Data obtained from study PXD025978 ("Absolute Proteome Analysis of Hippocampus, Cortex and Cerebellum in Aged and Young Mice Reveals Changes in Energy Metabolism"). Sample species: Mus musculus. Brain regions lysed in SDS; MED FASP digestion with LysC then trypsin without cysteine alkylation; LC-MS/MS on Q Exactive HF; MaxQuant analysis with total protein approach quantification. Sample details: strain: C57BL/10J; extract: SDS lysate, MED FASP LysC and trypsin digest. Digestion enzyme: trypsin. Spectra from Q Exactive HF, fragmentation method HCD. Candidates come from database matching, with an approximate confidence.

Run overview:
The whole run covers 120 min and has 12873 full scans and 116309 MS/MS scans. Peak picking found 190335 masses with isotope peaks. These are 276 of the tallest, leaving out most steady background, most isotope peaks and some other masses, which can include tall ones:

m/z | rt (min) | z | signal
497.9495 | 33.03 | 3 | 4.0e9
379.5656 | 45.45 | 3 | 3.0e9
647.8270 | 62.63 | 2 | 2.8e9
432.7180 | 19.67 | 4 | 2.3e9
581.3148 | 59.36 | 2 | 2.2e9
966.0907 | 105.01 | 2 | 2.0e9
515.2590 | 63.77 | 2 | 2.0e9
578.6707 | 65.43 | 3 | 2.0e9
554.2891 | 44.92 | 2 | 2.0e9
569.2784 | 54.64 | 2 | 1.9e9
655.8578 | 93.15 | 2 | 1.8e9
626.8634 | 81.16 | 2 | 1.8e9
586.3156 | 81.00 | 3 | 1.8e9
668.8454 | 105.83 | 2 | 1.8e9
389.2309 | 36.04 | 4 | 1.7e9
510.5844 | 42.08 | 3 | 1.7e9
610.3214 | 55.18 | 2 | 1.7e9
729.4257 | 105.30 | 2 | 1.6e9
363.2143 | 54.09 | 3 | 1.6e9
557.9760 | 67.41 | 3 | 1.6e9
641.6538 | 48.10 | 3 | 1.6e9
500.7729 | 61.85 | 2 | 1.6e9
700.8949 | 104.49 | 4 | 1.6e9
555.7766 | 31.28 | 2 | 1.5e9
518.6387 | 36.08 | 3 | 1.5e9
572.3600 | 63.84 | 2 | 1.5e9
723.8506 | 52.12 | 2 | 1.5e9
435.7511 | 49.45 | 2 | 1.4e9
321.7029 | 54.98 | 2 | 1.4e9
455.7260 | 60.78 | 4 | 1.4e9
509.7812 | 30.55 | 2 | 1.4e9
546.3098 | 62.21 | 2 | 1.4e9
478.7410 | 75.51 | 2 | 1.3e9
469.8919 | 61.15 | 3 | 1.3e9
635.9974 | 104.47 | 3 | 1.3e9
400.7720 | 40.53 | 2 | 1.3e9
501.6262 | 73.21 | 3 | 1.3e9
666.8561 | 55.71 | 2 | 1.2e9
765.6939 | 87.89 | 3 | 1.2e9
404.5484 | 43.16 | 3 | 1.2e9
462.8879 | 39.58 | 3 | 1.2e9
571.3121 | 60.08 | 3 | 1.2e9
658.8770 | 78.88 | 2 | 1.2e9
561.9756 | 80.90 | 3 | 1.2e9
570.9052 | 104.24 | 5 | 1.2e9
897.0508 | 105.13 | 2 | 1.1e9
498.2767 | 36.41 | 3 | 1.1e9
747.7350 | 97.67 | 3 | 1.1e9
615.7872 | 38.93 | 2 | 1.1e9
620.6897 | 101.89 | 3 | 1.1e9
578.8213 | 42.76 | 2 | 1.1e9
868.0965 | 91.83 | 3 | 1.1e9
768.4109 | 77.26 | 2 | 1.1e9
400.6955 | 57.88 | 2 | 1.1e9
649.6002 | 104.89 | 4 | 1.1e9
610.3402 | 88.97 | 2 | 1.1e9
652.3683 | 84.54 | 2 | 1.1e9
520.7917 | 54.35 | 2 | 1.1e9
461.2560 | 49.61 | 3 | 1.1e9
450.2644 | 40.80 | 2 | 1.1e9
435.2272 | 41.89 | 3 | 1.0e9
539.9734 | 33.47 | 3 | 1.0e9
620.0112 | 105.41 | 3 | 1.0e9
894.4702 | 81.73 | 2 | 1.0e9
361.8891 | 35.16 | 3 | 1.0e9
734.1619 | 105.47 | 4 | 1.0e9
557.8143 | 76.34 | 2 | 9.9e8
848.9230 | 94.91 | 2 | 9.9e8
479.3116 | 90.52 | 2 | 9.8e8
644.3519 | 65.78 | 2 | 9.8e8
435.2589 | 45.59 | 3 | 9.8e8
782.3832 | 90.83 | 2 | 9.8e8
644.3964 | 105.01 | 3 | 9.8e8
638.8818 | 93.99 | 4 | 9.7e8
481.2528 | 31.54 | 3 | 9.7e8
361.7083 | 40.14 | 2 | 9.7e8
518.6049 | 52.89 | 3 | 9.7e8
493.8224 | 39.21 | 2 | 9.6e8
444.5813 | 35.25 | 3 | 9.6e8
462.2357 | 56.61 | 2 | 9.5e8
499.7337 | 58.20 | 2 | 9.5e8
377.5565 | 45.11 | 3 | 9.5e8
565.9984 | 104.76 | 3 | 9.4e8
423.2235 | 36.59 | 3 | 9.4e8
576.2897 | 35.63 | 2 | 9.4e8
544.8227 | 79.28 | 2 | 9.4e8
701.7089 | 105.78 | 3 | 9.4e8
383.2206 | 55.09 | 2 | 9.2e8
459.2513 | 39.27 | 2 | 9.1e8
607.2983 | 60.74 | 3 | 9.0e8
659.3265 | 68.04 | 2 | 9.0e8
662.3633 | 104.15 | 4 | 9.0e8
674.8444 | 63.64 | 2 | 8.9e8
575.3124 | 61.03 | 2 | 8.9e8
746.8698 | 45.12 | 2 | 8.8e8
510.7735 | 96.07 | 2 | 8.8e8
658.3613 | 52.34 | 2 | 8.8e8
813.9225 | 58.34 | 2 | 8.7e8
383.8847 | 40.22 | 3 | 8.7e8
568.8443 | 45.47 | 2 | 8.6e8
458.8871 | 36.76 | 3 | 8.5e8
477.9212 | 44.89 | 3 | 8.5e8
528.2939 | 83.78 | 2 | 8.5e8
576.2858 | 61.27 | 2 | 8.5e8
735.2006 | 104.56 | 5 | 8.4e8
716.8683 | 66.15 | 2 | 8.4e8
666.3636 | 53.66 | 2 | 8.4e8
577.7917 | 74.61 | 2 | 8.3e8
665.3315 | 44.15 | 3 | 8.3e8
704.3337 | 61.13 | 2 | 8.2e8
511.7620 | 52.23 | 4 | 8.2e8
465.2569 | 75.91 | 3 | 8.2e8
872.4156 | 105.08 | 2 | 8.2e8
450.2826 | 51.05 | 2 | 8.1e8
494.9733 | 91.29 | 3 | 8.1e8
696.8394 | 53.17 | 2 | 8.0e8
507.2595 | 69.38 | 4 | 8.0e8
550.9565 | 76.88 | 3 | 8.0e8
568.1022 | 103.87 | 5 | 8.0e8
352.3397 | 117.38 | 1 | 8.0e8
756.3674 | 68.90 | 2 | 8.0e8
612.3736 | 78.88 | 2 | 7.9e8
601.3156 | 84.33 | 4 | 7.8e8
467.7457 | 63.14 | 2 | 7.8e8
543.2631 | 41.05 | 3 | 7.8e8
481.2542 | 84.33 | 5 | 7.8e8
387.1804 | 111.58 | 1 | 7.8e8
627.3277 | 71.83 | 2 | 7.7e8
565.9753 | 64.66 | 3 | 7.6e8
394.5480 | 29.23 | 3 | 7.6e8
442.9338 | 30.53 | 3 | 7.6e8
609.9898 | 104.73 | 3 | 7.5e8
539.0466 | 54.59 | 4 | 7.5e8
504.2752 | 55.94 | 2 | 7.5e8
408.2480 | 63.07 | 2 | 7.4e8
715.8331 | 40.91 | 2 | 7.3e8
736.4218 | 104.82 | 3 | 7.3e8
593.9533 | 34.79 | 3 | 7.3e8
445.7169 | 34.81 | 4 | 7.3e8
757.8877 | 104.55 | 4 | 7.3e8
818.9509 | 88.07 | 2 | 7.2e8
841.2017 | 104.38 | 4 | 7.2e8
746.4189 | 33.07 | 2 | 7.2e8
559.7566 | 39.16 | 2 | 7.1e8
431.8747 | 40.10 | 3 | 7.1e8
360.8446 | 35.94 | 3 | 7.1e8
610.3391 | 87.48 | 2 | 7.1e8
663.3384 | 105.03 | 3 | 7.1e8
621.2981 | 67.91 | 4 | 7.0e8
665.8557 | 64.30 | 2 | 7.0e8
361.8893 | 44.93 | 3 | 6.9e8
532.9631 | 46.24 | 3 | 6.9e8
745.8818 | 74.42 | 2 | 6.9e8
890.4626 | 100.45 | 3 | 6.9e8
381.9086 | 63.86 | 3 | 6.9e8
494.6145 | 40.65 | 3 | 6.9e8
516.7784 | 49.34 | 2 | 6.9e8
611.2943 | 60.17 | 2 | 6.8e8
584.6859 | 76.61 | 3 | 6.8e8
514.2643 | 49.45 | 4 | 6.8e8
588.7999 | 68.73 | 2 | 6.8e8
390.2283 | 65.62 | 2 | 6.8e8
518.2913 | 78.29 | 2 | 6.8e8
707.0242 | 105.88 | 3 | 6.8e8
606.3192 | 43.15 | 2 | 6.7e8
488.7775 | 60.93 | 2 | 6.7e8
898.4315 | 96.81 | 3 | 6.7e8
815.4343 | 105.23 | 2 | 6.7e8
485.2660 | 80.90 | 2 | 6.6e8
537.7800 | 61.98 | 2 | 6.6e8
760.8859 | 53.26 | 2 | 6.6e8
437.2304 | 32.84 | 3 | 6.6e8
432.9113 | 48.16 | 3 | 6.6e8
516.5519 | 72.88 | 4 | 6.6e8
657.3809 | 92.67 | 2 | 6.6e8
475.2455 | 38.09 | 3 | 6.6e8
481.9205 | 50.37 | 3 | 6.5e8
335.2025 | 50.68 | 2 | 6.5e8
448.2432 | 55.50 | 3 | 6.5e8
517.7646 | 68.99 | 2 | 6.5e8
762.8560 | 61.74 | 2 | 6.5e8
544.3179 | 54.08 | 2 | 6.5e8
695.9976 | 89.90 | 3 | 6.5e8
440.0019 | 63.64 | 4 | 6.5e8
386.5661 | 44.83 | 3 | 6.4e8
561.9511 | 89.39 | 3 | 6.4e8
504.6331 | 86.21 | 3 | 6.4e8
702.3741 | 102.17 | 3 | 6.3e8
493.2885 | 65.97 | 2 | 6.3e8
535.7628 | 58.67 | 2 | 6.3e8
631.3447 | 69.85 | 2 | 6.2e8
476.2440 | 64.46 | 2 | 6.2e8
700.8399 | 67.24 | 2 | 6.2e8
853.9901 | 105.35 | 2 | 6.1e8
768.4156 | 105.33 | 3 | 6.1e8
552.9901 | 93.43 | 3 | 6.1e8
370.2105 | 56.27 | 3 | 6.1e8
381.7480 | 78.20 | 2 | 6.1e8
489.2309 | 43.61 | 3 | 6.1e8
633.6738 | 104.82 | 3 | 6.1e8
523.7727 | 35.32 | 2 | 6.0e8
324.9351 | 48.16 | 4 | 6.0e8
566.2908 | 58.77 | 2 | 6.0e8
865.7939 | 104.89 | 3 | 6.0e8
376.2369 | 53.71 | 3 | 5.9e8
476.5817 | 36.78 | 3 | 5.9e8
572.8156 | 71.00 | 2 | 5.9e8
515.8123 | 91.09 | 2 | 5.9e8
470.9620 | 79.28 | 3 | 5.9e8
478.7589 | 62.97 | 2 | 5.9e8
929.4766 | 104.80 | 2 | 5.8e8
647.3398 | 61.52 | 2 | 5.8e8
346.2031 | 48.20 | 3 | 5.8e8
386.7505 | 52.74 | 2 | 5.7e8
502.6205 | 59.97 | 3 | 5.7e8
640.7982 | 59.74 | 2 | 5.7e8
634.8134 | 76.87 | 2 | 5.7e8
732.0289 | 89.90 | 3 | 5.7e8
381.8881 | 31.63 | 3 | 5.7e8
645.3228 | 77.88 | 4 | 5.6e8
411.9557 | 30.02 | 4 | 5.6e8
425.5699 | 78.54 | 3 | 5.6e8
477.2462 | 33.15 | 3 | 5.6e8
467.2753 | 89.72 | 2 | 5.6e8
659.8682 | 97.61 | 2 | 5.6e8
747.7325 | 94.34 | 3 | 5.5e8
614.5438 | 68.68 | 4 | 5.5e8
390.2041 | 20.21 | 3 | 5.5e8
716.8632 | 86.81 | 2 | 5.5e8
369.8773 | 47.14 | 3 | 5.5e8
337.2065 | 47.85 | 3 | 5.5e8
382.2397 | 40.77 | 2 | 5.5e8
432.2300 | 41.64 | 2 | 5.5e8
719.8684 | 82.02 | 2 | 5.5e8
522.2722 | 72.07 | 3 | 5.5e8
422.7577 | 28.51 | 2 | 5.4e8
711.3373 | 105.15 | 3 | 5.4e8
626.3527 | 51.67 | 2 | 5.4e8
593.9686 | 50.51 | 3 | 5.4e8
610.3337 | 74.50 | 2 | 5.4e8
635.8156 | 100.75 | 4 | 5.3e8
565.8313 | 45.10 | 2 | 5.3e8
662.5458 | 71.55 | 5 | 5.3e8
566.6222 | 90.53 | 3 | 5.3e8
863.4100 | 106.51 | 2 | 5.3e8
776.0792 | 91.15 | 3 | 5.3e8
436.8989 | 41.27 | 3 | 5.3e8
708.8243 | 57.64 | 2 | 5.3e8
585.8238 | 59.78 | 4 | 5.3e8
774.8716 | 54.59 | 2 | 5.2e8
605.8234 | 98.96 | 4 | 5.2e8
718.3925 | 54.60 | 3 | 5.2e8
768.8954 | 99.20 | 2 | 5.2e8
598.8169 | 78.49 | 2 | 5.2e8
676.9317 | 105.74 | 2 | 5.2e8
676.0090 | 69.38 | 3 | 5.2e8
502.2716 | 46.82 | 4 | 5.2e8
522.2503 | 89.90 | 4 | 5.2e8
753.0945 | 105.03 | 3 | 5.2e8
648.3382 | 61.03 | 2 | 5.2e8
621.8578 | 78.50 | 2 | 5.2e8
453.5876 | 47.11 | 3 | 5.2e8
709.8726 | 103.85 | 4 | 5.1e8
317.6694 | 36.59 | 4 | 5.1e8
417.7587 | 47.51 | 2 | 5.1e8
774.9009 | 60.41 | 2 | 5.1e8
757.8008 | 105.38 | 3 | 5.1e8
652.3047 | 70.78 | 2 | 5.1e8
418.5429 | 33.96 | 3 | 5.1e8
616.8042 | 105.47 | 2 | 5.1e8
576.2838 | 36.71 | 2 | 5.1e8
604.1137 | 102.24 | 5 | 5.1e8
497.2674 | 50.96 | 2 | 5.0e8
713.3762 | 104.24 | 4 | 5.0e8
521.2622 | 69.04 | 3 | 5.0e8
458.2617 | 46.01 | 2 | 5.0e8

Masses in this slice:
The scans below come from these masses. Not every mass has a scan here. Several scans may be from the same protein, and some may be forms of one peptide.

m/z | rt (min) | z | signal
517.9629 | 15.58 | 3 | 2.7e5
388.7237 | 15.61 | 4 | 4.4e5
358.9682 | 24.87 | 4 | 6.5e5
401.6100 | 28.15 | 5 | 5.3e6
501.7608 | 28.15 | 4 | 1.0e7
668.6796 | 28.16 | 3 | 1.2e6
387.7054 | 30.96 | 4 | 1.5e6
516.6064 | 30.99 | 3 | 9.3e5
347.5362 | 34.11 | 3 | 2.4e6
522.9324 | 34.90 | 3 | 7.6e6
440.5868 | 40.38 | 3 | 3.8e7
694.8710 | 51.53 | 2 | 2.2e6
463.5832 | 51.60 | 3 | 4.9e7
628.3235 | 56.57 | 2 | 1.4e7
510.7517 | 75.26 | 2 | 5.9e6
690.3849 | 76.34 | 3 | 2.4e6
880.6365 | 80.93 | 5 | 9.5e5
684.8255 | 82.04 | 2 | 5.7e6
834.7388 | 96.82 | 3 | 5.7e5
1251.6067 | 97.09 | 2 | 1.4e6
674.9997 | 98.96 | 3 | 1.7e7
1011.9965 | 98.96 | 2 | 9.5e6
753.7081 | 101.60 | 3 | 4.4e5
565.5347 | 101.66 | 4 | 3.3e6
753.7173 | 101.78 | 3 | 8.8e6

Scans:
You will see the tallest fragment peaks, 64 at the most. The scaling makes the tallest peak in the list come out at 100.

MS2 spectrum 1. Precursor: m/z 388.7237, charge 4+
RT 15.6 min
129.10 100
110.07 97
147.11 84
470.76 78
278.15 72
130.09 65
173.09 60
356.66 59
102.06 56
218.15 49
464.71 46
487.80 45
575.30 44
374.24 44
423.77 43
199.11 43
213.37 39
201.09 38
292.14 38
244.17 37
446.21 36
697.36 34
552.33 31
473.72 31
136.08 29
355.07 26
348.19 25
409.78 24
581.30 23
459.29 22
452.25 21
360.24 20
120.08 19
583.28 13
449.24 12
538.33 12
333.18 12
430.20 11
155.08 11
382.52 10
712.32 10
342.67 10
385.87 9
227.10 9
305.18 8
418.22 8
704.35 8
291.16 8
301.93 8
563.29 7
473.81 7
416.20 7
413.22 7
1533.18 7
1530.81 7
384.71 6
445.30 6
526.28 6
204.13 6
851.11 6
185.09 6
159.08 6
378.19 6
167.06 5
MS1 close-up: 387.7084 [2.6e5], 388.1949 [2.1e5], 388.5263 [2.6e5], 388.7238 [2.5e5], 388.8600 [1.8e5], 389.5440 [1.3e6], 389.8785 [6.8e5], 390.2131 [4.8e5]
Assignment: RHRVVVVAGETGSGK
Estimated probability: 0.99
From: ATP-dependent RNA helicase DHX29 (Dhx29, Q6PGC1)
Peak identities: Imm-E = 102.06; Imm-H = 110.07; y1-H2O = 129.10; y1-NH3 = 130.09; y1 = 147.11; y2 = 204.13; y3 = 291.16; y4 = 348.19; b6^2+ = 374.24; b7^2+ = 423.77; y5 = 449.24; b8^2+ = 459.29; b9^2+ = 487.80; b10^2+ = 552.33

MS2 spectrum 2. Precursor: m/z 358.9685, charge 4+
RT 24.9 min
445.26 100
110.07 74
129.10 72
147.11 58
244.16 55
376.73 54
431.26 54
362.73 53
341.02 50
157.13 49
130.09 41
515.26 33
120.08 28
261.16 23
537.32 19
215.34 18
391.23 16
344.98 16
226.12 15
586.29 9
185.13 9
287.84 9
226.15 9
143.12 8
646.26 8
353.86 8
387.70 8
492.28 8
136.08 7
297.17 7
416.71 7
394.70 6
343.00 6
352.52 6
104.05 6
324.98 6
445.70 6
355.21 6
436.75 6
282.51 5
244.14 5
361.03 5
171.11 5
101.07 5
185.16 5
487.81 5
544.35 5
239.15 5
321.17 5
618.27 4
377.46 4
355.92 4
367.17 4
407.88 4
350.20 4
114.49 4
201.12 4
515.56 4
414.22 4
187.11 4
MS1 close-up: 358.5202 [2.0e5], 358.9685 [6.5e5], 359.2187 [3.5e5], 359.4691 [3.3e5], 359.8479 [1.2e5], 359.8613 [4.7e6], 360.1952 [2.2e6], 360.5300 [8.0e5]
Assignment: RRQTPLHIAVNK
Estimated probability: 0.85
From: E3 ubiquitin-protein ligase MIB1 (Mib1, Q80SY4)
Peak identities: Imm-Q = 101.07; Imm-H = 110.07; y1-H2O = 129.10; y1-NH3 = 130.09; internal AV-CO = 143.12; y1 = 147.11; internal IA-CO = 157.13; internal AV = 171.11; internal IA = 185.13; y2 = 261.16; b7^3+ = 297.17; b6^2+ = 376.73; y4 = 431.26; b7-NH3^2+ = 436.75; b7^2+ = 445.26; b9^2+ = 537.32; y5 = 544.35

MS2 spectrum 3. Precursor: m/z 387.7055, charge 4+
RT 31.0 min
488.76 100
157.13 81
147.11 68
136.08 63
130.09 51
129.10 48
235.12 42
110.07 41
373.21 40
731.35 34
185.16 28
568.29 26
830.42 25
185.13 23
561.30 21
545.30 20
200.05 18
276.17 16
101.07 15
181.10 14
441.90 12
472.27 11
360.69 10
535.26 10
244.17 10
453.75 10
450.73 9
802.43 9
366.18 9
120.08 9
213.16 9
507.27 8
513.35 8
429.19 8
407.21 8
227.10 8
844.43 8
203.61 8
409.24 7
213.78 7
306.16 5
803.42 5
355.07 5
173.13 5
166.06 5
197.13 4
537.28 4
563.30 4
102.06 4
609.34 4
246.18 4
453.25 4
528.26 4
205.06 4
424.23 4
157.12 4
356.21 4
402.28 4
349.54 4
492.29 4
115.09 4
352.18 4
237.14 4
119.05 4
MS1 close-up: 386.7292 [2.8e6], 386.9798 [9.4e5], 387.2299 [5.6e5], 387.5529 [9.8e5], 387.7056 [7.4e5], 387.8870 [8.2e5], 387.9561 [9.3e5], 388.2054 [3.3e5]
Assignment: PHATQLYQHVPEK
Estimated probability: 0.99
From: Histone deacetylase 11 (Hdac11, Q91WA3)
Peak identities: Imm-Q = 101.07; Imm-E = 102.06; Imm-H = 110.07; y1-H2O = 129.10; y1-NH3 = 130.09; Imm-Y = 136.08; y1 = 147.11; b2 = 235.12; b3 = 306.16; y6-NH3^2+ = 360.69; y3 = 373.21; b4 = 407.21; internal YQH = 429.19; y7^2+ = 450.73; y4 = 472.27; y8^2+ = 507.27; internal YQHV = 528.26; b5 = 535.26; y5 = 609.34

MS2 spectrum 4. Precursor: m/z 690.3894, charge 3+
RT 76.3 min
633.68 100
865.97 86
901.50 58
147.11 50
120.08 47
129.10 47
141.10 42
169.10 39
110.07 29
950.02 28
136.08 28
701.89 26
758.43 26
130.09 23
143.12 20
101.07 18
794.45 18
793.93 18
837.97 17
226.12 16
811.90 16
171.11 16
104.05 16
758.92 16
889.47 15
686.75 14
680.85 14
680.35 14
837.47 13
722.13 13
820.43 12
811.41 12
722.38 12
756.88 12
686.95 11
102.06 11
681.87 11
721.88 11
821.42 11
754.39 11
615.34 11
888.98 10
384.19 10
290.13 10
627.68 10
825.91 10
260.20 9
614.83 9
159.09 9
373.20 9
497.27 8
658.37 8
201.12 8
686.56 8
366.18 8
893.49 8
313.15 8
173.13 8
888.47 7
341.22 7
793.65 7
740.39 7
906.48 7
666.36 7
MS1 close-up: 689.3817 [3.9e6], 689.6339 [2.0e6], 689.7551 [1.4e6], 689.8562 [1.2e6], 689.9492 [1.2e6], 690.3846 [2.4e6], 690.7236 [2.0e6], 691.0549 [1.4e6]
Assignment: VAPAGSAISNASGERLSQLLK
Estimated probability: 0.90
From: E3 ubiquitin-protein ligase MIB1 (Mib1, Q80SY4)
Peak identities: Imm-Q = 101.07; Imm-E = 102.06; y1-H2O = 129.10; y1-NH3 = 130.09; a2 = 143.12; y1 = 147.11; b2 = 171.11; internal PAG = 226.12; y2 = 260.20; internal PAGS = 313.15; internal PAGSA = 384.19; internal PAGSAI = 497.27; y19^3+ = 633.68; y12^2+ = 658.37; y13^2+ = 701.89; y14^2+ = 758.43; y16^2+ = 837.47; y16^2+ iso1 = 837.97; y17^2+ = 865.97; y18^2+ = 901.50; y19^2+ = 950.02

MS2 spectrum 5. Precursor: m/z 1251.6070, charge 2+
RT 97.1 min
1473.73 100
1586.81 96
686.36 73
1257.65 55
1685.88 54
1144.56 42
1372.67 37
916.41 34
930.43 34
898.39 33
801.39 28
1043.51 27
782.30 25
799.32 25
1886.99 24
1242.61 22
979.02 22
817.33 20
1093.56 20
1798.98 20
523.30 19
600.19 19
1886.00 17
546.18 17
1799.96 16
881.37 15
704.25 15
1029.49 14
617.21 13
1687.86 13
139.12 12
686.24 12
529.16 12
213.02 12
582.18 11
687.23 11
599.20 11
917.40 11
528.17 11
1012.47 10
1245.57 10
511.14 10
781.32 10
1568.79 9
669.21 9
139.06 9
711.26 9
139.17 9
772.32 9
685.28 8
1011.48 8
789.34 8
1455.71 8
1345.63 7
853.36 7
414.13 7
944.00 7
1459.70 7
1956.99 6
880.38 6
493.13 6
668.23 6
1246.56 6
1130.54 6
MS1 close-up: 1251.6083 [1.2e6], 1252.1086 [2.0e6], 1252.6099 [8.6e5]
Assignment: GGSDNDASLVITDLTLEDYGRYK
Estimated probability: 0.99
From: Hyaluronan and proteoglycan link protein 1 (Hapln1, Q9QUP5)
Peak identities: b5-NH3 = 414.13; y4 = 523.30; b6-H2O = 528.17; b6-NH3 = 529.16; b6 = 546.18; b7-H2O = 599.20; b7-NH3 = 600.19; b7 = 617.21; b8-H2O = 686.24; y5 = 686.36; b8-NH3 = 687.23; b8 = 704.25; a9 = 789.34; b9-H2O = 799.32; y6 = 801.39; b9 = 817.33; b10-H2O = 898.39; b10 = 916.41; y7 = 930.43; y17^2+ = 979.02; b11-H2O = 1011.48; b11-NH3 = 1012.47; b11 = 1029.49; y8 = 1043.51; y19^2+ = 1093.56; b12 = 1130.54; y9 = 1144.56; parent-H2O^2+ = 1242.61; b13 = 1245.57; y10 = 1257.65; y11 = 1372.67; y12-H2O = 1455.71; b15 = 1459.70; y12 = 1473.73; y13-H2O = 1568.79; y13 = 1586.81; y14 = 1685.88; y15 = 1798.98; y16 = 1886.00; y16 iso1 = 1886.99

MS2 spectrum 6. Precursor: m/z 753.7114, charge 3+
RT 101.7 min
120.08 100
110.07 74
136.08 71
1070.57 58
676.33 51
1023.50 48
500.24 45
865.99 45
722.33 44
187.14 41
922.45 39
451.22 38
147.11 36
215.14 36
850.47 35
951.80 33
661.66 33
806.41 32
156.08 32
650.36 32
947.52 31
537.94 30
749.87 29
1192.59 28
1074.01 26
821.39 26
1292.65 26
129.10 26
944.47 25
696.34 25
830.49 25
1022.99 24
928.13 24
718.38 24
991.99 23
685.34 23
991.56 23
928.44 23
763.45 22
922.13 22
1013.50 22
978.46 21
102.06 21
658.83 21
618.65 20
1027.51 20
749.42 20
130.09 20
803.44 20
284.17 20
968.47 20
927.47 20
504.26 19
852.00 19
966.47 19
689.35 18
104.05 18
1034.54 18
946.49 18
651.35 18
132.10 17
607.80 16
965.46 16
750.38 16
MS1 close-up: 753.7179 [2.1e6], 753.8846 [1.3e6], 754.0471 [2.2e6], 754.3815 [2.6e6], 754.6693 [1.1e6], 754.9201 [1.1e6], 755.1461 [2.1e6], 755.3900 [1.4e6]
Assignment: LTSDYLREVDVFVSMGYHK
Estimated probability: 0.90
From: Hyaluronan and proteoglycan link protein 1 (Hapln1, Q9QUP5)
Peak identities: Imm-E = 102.06; Imm-M = 104.05; Imm-H = 110.07; Imm-F = 120.08; y1-H2O = 129.10; y1-NH3 = 130.09; Imm-Y = 136.08; y1 = 147.11; a2 = 187.14; b2 = 215.14; y2 = 284.17; internal REVD = 500.24; y4 = 504.26; y6 = 722.33; y7 = 821.39; y8 = 968.47; y17^2+ = 1022.99; y17^2+ iso1 = 1023.50; b10 = 1192.59

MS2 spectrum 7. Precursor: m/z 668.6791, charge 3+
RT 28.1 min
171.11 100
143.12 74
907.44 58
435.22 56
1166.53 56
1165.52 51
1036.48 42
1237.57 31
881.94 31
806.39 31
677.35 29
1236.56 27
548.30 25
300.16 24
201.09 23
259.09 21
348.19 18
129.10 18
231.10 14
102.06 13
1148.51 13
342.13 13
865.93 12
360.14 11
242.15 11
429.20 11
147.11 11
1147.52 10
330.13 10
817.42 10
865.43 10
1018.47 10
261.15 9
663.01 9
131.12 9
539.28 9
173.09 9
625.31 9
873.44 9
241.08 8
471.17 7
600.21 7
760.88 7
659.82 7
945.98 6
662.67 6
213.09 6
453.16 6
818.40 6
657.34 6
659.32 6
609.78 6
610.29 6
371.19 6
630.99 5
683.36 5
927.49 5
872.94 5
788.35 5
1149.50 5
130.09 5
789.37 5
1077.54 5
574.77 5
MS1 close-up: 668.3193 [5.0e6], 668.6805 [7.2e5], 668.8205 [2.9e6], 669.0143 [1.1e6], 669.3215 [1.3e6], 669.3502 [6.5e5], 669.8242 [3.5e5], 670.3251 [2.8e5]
Assignment: LQELHRAGGDLMHRDQK
Estimated probability: 0.90
From: Diacylglycerol kinase zeta (Dgkz, Q80UP3)
Peak identities: Imm-E = 102.06; y1-H2O = 129.10; y1-NH3 = 130.09; y1 = 147.11; b2 = 242.15; b3 = 371.19; b10^2+ = 539.28; y16^3+ = 630.99; parent-H2O^3+ = 662.67; parent-H2O^3+ iso1 = 663.01; y5 = 683.36; y13^2+ = 760.88; y14^2+ = 817.42; b15^2+ = 865.43; b15^2+ iso1 = 865.93; y15-H2O^2+ = 872.94; y15-H2O^2+ iso1 = 873.44; y15^2+ = 881.94; y7 = 927.49; y16^2+ = 945.98; b10 = 1077.54

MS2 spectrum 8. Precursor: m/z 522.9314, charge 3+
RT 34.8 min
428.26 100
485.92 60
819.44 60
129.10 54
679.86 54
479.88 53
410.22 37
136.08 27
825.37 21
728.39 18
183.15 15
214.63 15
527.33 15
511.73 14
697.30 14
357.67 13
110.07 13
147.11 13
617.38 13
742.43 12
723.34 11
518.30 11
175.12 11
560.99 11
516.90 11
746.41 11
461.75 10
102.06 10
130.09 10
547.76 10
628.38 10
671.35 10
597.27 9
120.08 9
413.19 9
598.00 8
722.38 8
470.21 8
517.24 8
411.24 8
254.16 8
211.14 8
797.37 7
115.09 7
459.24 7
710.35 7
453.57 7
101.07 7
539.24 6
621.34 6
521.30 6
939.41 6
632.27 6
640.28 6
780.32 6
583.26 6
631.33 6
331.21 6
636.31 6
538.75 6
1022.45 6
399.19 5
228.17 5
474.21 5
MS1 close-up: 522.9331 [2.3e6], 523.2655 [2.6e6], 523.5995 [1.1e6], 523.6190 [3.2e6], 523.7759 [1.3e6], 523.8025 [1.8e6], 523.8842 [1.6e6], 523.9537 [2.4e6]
Assignment: PREPCGGQNTVPGVR
Estimated probability: 0.99
From: Hyaluronan and proteoglycan link protein 1 (Hapln1, Q9QUP5)
Peak identities: Imm-Q = 101.07; Imm-E = 102.06; y1 = 175.12; y4^2+ = 214.63; b2 = 254.16; y3 = 331.21; y4-NH3 = 411.24; b8^2+ = 413.19; y4 = 428.26; b9^2+ = 470.21; b10-H2O^2+ = 511.73; y5 = 527.33; b5 = 583.26; y6 = 628.38; b6 = 640.28; b7 = 697.30; y7 = 742.43; a8 = 797.37; b8 = 825.37; b9 = 939.41; b10-H2O = 1022.45

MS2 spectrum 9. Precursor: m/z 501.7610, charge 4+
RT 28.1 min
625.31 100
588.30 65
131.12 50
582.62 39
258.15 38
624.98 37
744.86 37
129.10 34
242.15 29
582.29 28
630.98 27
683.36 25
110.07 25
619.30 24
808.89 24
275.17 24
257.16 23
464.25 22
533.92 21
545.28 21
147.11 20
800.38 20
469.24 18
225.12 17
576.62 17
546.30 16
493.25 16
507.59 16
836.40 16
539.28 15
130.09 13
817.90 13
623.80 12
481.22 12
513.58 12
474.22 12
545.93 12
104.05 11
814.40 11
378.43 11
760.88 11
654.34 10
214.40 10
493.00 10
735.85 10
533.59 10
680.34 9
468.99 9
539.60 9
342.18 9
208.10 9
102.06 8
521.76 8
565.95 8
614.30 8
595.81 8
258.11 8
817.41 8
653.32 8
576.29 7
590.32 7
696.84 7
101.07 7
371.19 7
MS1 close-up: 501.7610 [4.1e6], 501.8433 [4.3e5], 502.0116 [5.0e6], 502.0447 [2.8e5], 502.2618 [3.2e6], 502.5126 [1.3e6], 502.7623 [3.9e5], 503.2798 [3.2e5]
The same neutral mass as scan 7, at another charge and at about the same time. The peaks in common include that scan's b2, b3, b10^2+, y1, y5, y13^2+, y14^2+ and y16^3+.
Assignment: LQELHRAGGDLMHRDQK
Estimated probability: 0.99
From: Diacylglycerol kinase zeta (Dgkz, Q80UP3)
Peak identities: Imm-Q = 101.07; Imm-E = 102.06; Imm-M = 104.05; Imm-H = 110.07; y1-H2O = 129.10; y1-NH3 = 130.09; y1 = 147.11; b2-NH3 = 225.12; b2 = 242.15; y2-H2O = 257.16; y2-NH3 = 258.15; y2 = 275.17; y5^2+ = 342.18; b3 = 371.19; y7^2+ = 464.25; y13^3+ = 507.59; y8^2+ = 521.76; b10^2+ = 539.28; y14^3+ = 545.28; y4 = 546.30; y15^3+ = 588.30; b11^2+ = 595.81; y11^2+ = 614.30; y16^3+ = 630.98; y5 = 683.36; y13^2+ = 760.88; y6 = 814.40; y14^2+ = 817.41

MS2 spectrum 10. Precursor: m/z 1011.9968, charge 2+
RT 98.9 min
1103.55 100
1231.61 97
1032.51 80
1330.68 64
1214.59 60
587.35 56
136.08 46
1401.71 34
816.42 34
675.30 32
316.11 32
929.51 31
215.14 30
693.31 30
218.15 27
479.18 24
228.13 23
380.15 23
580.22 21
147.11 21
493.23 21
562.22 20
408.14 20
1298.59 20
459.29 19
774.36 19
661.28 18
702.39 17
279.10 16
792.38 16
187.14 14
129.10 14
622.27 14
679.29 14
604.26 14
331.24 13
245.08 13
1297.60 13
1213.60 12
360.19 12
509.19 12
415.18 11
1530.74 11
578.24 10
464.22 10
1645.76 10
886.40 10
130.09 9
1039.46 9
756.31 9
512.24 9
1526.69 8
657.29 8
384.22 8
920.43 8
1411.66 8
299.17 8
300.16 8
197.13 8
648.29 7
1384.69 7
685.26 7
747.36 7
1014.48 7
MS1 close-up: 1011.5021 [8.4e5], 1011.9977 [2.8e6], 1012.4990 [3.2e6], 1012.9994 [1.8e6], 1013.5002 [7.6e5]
Assignment: LTYDEAVQACLNDGAQIAK
Estimated probability: 0.99
From: Hyaluronan and proteoglycan link protein 1 (Hapln1, Q9QUP5)
Peak identities: y1-H2O = 129.10; y1-NH3 = 130.09; Imm-Y = 136.08; y1 = 147.11; a2 = 187.14; b2-H2O = 197.13; b2 = 215.14; y2 = 218.15; internal VQ = 228.13; internal DE = 245.08; internal YD = 279.10; internal AVQ = 299.17; internal EAV = 300.16; internal DEA = 316.11; y3 = 331.24; b3-H2O = 360.19; internal TYD = 380.15; internal AQIA = 384.22; internal YDE = 408.14; y4 = 459.29; internal YDEA = 479.18; b4 = 493.23; internal TYDE = 509.19; y6 = 587.35; b5-H2O = 604.26; b5 = 622.27; b6-H2O = 675.30; b6 = 693.31; b7-H2O = 774.36; b7 = 792.38; y8 = 816.42; b8 = 920.43; y9 = 929.51; y10 = 1032.51; y11 = 1103.55; y12-H2O = 1213.60; y12-NH3 = 1214.59; y12 = 1231.61; y13 = 1330.68; y14-NH3 = 1384.69; y14 = 1401.71

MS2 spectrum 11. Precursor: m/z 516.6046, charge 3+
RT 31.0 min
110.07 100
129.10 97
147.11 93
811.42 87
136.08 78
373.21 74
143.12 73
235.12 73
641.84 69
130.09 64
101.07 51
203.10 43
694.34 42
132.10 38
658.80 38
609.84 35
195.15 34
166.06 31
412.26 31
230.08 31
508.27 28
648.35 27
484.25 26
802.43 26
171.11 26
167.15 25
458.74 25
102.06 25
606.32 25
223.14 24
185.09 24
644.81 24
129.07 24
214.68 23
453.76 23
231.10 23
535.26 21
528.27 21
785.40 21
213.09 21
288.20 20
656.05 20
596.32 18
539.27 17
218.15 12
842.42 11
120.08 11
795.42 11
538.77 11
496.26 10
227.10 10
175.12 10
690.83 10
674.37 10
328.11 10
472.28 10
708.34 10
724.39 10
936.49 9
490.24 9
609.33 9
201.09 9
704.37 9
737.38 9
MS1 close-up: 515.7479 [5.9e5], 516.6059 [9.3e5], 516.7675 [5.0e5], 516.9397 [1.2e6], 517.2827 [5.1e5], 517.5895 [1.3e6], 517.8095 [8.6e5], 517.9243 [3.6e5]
Same neutral mass as scan 3, at another charge and at about the same time. The peaks in common include that scan's b2, b5, y1, y3, y4 and y5.
Assignment: PHATQLYQHVPEK
Estimated probability: 0.99
From: Histone deacetylase 11 (Hdac11, Q91WA3)
Peak identities: Imm-Q = 101.07; Imm-E = 102.06; Imm-H = 110.07; y1-H2O = 129.10; y1-NH3 = 130.09; Imm-Y = 136.08; y1 = 147.11; b2 = 235.12; y3 = 373.21; y4 = 472.28; y12^3+ = 484.25; b5 = 535.26; b9^2+ = 538.77; y5 = 609.33; b6 = 648.35; b7 = 811.42

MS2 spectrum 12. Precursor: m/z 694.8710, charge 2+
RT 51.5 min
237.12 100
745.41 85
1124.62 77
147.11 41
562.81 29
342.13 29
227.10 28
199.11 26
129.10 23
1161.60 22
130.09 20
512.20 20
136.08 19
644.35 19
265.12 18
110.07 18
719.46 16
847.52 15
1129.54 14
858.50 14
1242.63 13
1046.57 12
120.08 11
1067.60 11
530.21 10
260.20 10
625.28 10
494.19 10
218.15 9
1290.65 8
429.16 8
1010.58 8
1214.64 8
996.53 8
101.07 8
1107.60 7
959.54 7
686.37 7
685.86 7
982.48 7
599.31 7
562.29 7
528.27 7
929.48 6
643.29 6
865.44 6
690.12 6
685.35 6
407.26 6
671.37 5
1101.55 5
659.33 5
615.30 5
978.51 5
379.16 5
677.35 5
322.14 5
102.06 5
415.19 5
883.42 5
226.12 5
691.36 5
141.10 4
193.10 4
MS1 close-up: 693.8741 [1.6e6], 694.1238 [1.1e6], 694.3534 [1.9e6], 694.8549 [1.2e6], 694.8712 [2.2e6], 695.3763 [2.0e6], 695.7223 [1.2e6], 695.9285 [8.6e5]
Assignment: TYGGYQGRVFLK
Estimated probability: 0.99
From: Hyaluronan and proteoglycan link protein 1 (Hapln1, Q9QUP5)
Peak identities: Imm-Q = 101.07; Imm-F = 120.08; y1-H2O = 129.10; y1-NH3 = 130.09; Imm-Y = 136.08; y1 = 147.11; a2 = 237.12; y2 = 260.20; b2 = 265.12; b3 = 322.14; b4 = 379.16; y3 = 407.26; y10^2+ = 562.81; y11^2+ = 644.35; parent-H2O^2+ = 685.86; parent-H2O^2+ iso1 = 686.37; y6 = 719.46; y7 = 847.52; b9 = 982.48; y8 = 1010.58; y9 = 1067.60; a10 = 1101.55; y10-NH3 = 1107.60; y10 = 1124.62; b10 = 1129.54; a11 = 1214.64; b11 = 1242.63

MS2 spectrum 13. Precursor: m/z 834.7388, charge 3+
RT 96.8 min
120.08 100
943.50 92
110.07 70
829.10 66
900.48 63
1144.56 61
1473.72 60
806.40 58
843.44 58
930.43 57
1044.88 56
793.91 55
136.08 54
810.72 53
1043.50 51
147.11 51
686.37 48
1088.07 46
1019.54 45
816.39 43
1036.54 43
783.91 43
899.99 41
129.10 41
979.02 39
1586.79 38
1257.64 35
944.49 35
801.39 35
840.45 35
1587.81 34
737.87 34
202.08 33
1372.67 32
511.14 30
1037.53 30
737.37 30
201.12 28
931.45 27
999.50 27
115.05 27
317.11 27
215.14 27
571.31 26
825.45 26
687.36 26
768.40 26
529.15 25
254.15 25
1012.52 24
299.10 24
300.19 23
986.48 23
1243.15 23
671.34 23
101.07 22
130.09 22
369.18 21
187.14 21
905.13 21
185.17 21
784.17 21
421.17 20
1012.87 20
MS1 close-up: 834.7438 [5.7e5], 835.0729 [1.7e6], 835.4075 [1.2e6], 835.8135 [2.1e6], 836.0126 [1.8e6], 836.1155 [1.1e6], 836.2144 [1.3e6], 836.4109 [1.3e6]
The same neutral mass as scan 5, at another charge and at about the same time. Shared peaks include scan 5's y6, y7, y8, y9, y10, y11, y12 and y17^2+.
Assignment: GGSDNDASLVITDLTLEDYGRYK
Estimated probability: 0.99
From: Hyaluronan and proteoglycan link protein 1 (Hapln1, Q9QUP5)
Peak identities: b2 = 115.05; y1-H2O = 129.10; y1-NH3 = 130.09; Imm-Y = 136.08; y1 = 147.11; internal IT-CO = 187.14; internal SL = 201.12; b3 = 202.08; internal IT = 215.14; b4-H2O = 299.10; internal SLV = 300.19; b4 = 317.11; b6-NH3 = 529.15; y5 = 686.37; y12^2+ = 737.37; y12^2+ iso1 = 737.87; y13^2+ = 793.91; y6 = 801.39; y14^2+ = 843.44; y15^2+ = 899.99; y15^2+ iso1 = 900.48; y7 = 930.43; y16^2+ = 943.50; y17^2+ = 979.02; y18^2+ = 1036.54; y8 = 1043.50; y9 = 1144.56; y10 = 1257.64; y11 = 1372.67; y12 = 1473.72

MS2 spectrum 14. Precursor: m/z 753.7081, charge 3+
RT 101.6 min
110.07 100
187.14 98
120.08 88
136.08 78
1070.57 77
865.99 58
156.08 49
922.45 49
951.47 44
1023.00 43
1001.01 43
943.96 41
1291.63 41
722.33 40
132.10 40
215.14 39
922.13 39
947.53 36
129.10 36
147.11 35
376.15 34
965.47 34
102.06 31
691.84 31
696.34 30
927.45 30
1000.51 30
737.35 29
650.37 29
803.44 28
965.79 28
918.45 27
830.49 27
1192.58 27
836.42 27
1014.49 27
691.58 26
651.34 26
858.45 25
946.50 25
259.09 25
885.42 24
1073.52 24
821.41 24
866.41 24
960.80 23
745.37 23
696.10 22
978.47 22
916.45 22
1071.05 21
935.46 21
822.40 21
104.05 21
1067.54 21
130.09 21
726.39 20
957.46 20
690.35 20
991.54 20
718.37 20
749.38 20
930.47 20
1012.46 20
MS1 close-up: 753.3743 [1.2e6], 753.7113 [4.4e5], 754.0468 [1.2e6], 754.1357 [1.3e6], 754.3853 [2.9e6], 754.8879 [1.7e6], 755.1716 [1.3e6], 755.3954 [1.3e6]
The same precursor as scan 6 and at about the same time. Shared peaks include scan 6's b2, b10, y1, y6, y7 and y17^2+.
Assignment: LTSDYLREVDVFVSMGYHK
Estimated probability: 0.90
From: Hyaluronan and proteoglycan link protein 1 (Hapln1, Q9QUP5)
Peak identities: Imm-E = 102.06; Imm-M = 104.05; Imm-H = 110.07; Imm-F = 120.08; y1-H2O = 129.10; y1-NH3 = 130.09; Imm-Y = 136.08; y1 = 147.11; a2 = 187.14; b2 = 215.14; y6 = 722.33; y7 = 821.41; y17-NH3^2+ = 1014.49; y17^2+ = 1023.00; y9 = 1067.54; y18^2+ = 1073.52; b10 = 1192.58

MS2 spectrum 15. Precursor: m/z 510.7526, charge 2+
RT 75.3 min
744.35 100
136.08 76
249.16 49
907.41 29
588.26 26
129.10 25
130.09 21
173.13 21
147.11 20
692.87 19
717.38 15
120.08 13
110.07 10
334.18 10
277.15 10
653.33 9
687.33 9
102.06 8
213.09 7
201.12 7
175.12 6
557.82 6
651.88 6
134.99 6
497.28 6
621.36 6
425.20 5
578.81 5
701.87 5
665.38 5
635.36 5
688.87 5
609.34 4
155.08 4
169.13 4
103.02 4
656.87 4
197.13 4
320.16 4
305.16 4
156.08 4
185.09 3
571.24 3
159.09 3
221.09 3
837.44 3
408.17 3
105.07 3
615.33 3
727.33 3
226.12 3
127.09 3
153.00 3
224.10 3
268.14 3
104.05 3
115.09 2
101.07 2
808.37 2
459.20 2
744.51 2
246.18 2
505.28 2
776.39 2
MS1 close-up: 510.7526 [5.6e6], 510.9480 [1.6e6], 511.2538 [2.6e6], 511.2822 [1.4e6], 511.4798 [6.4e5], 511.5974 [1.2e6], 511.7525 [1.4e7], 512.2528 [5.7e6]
Assignment: LYGVYCFR
Estimated probability: 0.99
From: Hyaluronan and proteoglycan link protein 1 (Hapln1, Q9QUP5)
Peak identities: Imm-F = 120.08; Imm-Y = 136.08; y1 = 175.12; internal YG = 221.09; a2 = 249.16; b2 = 277.15; y2-NH3 = 305.16; internal YGV = 320.16; b3 = 334.18; y3-NH3 = 408.17; y3 = 425.20; y4-NH3 = 571.24; y4 = 588.26; y5 = 687.33; y6-NH3 = 727.33; y6 = 744.35; y7 = 907.41

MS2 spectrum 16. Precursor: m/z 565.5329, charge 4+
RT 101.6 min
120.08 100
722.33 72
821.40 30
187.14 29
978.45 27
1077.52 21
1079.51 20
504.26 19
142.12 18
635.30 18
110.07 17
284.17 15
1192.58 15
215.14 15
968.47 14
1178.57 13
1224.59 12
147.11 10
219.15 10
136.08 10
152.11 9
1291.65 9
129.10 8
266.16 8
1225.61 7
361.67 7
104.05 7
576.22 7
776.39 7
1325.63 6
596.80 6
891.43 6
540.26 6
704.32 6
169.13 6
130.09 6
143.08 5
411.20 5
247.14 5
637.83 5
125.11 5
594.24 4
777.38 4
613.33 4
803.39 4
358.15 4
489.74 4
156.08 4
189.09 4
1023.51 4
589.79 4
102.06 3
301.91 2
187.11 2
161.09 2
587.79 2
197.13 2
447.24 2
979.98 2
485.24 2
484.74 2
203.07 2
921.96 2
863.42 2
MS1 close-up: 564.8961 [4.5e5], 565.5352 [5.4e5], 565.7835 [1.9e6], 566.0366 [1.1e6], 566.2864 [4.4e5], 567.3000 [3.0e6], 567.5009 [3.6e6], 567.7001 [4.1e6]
The same neutral mass as scan 14, at another charge and at about the same time. The peaks in common include scan 14's b2, b10, y1, y6 and y7.
Assignment: LTSDYLREVDVFVSMGYHK
Estimated probability: 0.99
From: Hyaluronan and proteoglycan link protein 1 (Hapln1, Q9QUP5)
Peak identities: Imm-E = 102.06; Imm-M = 104.05; Imm-H = 110.07; Imm-F = 120.08; y1-H2O = 129.10; y1-NH3 = 130.09; Imm-Y = 136.08; y1 = 147.11; internal TS-CO = 161.09; internal VS = 187.11; a2 = 187.14; internal TS = 189.09; b2-H2O = 197.13; internal SD = 203.07; b2 = 215.14; internal VF-CO = 219.15; internal VF = 247.14; y2-H2O = 266.16; y2 = 284.17; internal GYH = 358.15; y6^2+ = 361.67; y7^2+ = 411.20; y3 = 447.24; y8^2+ = 484.74; y8^2+ iso1 = 485.24; y4 = 504.26; b10-H2O^2+ = 587.79; b10^2+ = 596.80; y5 = 635.30; y6-H2O = 704.32; y6 = 722.33; y7-H2O = 803.39; y7 = 821.40; y15^2+ = 921.96; y8 = 968.47; b17-NH3^2+ = 979.98; b10 = 1192.58; b11 = 1291.65

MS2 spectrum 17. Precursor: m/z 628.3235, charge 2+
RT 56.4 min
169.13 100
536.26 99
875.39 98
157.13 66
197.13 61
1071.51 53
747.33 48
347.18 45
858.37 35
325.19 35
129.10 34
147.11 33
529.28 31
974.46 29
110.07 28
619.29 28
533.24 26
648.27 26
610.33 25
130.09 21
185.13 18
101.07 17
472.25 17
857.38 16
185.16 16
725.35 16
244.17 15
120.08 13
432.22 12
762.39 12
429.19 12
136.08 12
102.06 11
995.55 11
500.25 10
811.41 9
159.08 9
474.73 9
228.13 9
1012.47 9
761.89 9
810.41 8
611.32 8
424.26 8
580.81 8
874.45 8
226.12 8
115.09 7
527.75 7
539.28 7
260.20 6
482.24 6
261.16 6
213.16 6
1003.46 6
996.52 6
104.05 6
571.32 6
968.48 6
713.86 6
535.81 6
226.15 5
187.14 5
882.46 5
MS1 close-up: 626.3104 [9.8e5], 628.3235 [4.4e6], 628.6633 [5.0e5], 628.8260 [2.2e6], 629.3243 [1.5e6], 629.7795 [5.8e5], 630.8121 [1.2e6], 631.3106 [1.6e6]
Assignment: AIPVQVDGEPCK
Estimated probability: 0.98
From: Diacylglycerol kinase zeta (Dgkz, Q80UP3)
Peak identities: Imm-Q = 101.07; Imm-E = 102.06; y1-H2O = 129.10; y1-NH3 = 130.09; y1 = 147.11; a2 = 157.13; internal PV-CO = 169.13; b2 = 185.13; internal PV = 197.13; internal VQ = 228.13; internal PVQ = 325.19; y3 = 347.18; internal PVQV = 424.26; y8-H2O^2+ = 429.19; y10-NH3^2+ = 527.75; y5 = 533.24; y10^2+ = 536.26; internal PVQVD = 539.28; y6 = 648.27; y7 = 747.33; y8-H2O = 857.38; y8-NH3 = 858.37; y8 = 875.39; y9 = 974.46; y10 = 1071.51

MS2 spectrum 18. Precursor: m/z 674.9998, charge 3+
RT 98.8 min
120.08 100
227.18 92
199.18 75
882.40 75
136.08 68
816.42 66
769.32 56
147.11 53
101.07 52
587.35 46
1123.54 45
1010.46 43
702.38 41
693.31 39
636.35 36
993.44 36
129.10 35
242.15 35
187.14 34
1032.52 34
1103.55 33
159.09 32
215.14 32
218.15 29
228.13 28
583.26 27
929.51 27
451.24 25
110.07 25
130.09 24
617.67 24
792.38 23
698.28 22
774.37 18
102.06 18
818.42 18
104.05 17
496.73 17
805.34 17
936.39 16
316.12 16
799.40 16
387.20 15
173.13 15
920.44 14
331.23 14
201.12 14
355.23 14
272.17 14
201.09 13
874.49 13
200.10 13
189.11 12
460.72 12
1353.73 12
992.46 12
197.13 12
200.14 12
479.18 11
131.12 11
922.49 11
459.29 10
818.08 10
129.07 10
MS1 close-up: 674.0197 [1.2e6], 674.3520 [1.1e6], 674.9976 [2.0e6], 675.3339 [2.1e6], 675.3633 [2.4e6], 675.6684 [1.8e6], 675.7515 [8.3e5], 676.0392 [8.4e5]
The same neutral mass as scan 10, in a different charge state and at about the same time. Recurring here: that scan's y2, y3, y4, y6, y8, y9, y10 and y11.
Assignment: LTYDEAVQACLNDGAQIAK
Estimated probability: 0.99
From: Hyaluronan and proteoglycan link protein 1 (Hapln1, Q9QUP5)
Peak identities: Imm-Q = 101.07; Imm-E = 102.06; y1-H2O = 129.10; y1-NH3 = 130.09; Imm-Y = 136.08; y1 = 147.11; a2 = 187.14; b2-H2O = 197.13; y2-H2O = 200.14; y2-NH3 = 201.12; b2 = 215.14; y2 = 218.15; internal DEA = 316.12; y3 = 331.23; y4 = 459.29; internal YDEA = 479.18; y6 = 587.35; b6 = 693.31; y7 = 702.38; b7-H2O = 774.37; b7 = 792.38; y8-NH3 = 799.40; y8 = 816.42; b8 = 920.44; y9 = 929.51; y10 = 1032.52; y11 = 1103.55
Likely also present: LLIQLADGFCEK/2 at m/z 675.36, with b2 = 227.18; y5 = 583.26; y6 = 698.28; y7 = 769.32; y8 = 882.40; y9 = 1010.46; y10 = 1123.54

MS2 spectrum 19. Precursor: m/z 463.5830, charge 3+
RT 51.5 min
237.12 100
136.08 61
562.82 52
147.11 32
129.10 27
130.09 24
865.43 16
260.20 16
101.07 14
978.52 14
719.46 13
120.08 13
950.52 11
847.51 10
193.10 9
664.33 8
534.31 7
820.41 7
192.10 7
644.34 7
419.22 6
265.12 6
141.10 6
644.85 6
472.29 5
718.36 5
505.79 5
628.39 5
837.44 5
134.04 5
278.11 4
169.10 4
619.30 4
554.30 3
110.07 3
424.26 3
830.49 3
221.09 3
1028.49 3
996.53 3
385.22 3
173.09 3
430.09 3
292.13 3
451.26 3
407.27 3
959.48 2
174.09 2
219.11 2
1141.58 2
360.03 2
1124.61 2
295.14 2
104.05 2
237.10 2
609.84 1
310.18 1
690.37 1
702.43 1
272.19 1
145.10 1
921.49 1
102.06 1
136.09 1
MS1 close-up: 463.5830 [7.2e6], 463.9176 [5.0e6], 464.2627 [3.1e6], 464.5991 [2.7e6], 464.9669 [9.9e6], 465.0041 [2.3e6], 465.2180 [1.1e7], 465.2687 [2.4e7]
The same neutral mass as scan 12, at another charge and at about the same time. Shared peaks include that scan's y1, y2, y3, y6, y7, y10, y10^2+ and y11^2+.
Assignment: TYGGYQGRVFLK
Estimated probability: 0.99
From: Hyaluronan and proteoglycan link protein 1 (Hapln1, Q9QUP5)
Peak identities: Imm-Q = 101.07; Imm-F = 120.08; y1-H2O = 129.10; y1-NH3 = 130.09; Imm-Y = 136.08; y1 = 147.11; internal YG-CO = 193.10; internal YG = 221.09; a2 = 237.12; y2 = 260.20; b2 = 265.12; internal YGG = 278.11; internal YQ = 292.13; y3 = 407.27; y7^2+ = 424.26; y8^2+ = 505.79; y9^2+ = 534.31; y10-NH3^2+ = 554.30; y10^2+ = 562.82; y11^2+ = 644.34; y6-NH3 = 702.43; y6 = 719.46; y7-NH3 = 830.49; y7 = 847.51; y10 = 1124.61

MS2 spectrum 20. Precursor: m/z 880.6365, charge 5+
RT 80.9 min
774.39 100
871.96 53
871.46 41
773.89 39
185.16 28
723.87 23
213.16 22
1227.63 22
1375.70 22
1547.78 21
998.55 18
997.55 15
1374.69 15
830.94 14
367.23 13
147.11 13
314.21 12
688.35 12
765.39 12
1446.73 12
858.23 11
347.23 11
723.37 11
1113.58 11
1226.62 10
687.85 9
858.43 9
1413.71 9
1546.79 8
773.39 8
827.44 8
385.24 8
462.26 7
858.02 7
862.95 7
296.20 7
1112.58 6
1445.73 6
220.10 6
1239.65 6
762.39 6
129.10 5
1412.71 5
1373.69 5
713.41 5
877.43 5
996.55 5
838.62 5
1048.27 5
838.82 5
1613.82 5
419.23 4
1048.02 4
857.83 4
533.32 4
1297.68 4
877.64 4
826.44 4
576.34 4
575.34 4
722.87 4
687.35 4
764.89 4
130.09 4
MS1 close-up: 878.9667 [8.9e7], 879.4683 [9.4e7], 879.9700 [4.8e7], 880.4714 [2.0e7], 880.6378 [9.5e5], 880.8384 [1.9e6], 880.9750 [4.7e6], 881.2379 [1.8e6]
Assignment: no reliable match

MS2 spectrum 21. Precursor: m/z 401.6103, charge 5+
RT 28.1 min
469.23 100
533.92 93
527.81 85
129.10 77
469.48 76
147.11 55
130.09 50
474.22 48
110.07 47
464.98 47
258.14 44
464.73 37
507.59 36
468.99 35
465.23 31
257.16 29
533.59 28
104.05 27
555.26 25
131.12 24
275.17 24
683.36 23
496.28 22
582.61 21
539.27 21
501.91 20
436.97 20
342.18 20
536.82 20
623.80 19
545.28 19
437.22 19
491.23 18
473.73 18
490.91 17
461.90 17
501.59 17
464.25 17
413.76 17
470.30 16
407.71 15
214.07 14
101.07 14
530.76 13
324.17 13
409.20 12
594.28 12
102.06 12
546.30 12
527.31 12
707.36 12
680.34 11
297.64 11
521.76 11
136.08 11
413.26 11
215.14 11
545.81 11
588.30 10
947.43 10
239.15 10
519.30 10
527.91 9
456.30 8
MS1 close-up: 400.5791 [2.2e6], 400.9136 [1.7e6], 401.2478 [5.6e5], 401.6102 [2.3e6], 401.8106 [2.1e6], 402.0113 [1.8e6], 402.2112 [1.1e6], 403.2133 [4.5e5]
The same neutral mass as scan 9, in a different charge state and at about the same time. Recurring here: that scan's y4, y5, y5^2+, y7^2+, y8^2+, y13^3+, y14^3+ and y15^3+.
Assignment: LQELHRAGGDLMHRDQK
Estimated probability: 0.99
From: Diacylglycerol kinase zeta (Dgkz, Q80UP3)
Peak identities: Imm-Q = 101.07; Imm-E = 102.06; Imm-M = 104.05; Imm-H = 110.07; y1-H2O = 129.10; y1-NH3 = 130.09; y1 = 147.11; y2-H2O = 257.16; y2-NH3 = 258.14; y2 = 275.17; y5^2+ = 342.18; y6^2+ = 407.71; y12^3+ = 461.90; y7^2+ = 464.25; y13^3+ = 507.59; y8^2+ = 521.76; b10-NH3^2+ = 530.76; b10^2+ = 539.27; y14^3+ = 545.28; y4 = 546.30; y15^3+ = 588.30; y5 = 683.36

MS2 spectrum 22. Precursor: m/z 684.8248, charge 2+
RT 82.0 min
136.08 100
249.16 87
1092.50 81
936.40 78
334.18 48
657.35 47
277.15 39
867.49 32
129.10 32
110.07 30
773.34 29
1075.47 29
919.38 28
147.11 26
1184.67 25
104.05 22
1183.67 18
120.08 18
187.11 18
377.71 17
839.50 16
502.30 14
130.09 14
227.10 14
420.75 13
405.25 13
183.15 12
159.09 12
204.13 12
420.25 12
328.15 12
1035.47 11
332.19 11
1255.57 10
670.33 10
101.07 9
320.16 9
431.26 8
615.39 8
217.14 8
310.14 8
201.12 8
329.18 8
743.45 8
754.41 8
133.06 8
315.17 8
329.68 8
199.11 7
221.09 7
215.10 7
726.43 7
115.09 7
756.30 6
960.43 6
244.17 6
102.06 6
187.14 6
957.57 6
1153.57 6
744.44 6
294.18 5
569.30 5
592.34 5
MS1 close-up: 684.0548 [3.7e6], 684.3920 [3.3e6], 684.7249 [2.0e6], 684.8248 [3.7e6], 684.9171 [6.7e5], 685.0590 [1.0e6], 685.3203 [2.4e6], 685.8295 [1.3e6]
Compared with scan 15, this peptide measures about 348.14 Da heavier. Recurring here: scan 15's b2 and b3. Moved by the same mass: scan 15's y3 to 773.34 (y6 here), y4 to 936.40 (y7 here), y5 to 1035.47 (y8 here), y6 to 1092.50 (y9 here), y7 to 1255.57 (y10 here).
Assignment: LYGVYCFRAYN
Estimated probability: 0.99
From: Hyaluronan and proteoglycan link protein 1 (Hapln1, Q9QUP5)
Peak identities: Imm-F = 120.08; y1 = 133.06; Imm-Y = 136.08; internal YG = 221.09; a2 = 249.16; b2 = 277.15; internal YGV = 320.16; b3 = 334.18; y5 = 670.33; y6 = 773.34; y7-NH3 = 919.38; y7 = 936.40; y8 = 1035.47; y9-NH3 = 1075.47; y9 = 1092.50; y10 = 1255.57
Likely also present: MLARGQPLPETLQLAVQGK/3 at m/z 684.06, with y1 = 147.11; y2 = 204.13; y3 = 332.19; y4 = 431.26; y5 = 502.30; y6 = 615.39; b6 = 657.35; y7 = 743.45; b8 = 867.49; y11 = 1183.67

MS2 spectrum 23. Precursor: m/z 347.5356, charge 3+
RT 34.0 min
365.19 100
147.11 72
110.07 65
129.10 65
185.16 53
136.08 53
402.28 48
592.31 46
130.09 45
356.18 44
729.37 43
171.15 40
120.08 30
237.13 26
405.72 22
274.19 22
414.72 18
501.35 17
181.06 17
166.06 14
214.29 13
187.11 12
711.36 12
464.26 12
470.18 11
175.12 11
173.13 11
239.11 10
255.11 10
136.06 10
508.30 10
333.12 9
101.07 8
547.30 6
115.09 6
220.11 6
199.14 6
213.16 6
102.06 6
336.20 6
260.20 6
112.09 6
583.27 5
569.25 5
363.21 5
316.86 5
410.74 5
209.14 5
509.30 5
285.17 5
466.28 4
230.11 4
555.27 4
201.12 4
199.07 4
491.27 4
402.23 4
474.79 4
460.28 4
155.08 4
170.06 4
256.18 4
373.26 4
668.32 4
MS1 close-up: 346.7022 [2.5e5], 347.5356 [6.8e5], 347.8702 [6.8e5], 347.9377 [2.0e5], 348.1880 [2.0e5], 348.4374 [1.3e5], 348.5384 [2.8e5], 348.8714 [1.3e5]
Assignment: IVVHTQCIK
Estimated probability: 0.99
From: Diacylglycerol kinase zeta (Dgkz, Q80UP3)
Peak identities: Imm-Q = 101.07; Imm-H = 110.07; y1-H2O = 129.10; y1-NH3 = 130.09; y1 = 147.11; internal VV-CO = 171.15; a2 = 185.16; internal VV = 199.14; internal VH-CO = 209.14; b2 = 213.16; internal TQ = 230.11; internal VH = 237.13; internal HT = 239.11; y2 = 260.20; internal TQC = 333.12; internal VVH = 336.20; y6-H2O^2+ = 356.18; y3 = 363.21; y6^2+ = 365.19; y7-H2O^2+ = 405.72; y7^2+ = 414.72; y8^2+ = 464.26; internal HTQC = 470.18; y4 = 491.27; y5 = 592.31; y6-H2O = 711.36; y6 = 729.37

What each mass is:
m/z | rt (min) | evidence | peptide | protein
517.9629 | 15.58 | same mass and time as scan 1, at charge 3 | RHRVVVVAGETGSGK | Dhx29
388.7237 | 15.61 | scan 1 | RHRVVVVAGETGSGK | Dhx29
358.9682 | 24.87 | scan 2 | RRQTPLHIAVNK | Mib1
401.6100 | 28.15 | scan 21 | LQELHRAGGDLMHRDQK | Dgkz
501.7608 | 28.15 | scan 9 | LQELHRAGGDLMHRDQK | Dgkz
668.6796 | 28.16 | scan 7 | LQELHRAGGDLMHRDQK | Dgkz
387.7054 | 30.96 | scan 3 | PHATQLYQHVPEK | Hdac11
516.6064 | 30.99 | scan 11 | PHATQLYQHVPEK | Hdac11
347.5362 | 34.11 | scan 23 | IVVHTQCIK | Dgkz
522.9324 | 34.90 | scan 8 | PREPCGGQNTVPGVR | Hapln1
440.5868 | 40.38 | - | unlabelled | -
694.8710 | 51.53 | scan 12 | TYGGYQGRVFLK | Hapln1
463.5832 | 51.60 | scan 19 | TYGGYQGRVFLK | Hapln1
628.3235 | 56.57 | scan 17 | AIPVQVDGEPCK | Dgkz
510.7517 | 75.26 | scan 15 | LYGVYCFR | Hapln1
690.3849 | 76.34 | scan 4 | VAPAGSAISNASGERLSQLLK | Mib1
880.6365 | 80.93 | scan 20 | unlabelled | -
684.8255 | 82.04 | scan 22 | LYGVYCFRAYN | Hapln1
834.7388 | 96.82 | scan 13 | GGSDNDASLVITDLTLEDYGRYK | Hapln1
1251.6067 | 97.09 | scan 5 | GGSDNDASLVITDLTLEDYGRYK | Hapln1
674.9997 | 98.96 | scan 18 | LTYDEAVQACLNDGAQIAK | Hapln1
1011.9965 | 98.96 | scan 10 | LTYDEAVQACLNDGAQIAK | Hapln1
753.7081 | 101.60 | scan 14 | LTSDYLREVDVFVSMGYHK | Hapln1
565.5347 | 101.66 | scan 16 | LTSDYLREVDVFVSMGYHK | Hapln1
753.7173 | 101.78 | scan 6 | LTSDYLREVDVFVSMGYHK | Hapln1

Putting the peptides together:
- Scans 2 and 4: 2 peptides of E3 ubiquitin-protein ligase MIB1 (Mib1, Q80SY4). These scans cover residues 400-420 and 529-540 of its 1006 residues.
- Scans 5, 6, 8, 10, 12, 13, 14, 15, 16, 18, 19 and 22: 7 peptides of Hyaluronan and proteoglycan link protein 1 (Hapln1, Q9QUP5). These scans cover residues 86-104, 106-140, 224-238, 272-290 and 346-356 of its 356 residues.
- Scans 7, 9, 17, 21 and 23: 3 peptides of Diacylglycerol kinase zeta (Dgkz, Q80UP3). These scans cover residues 136-144, 595-606 and 807-823 of its 929 residues.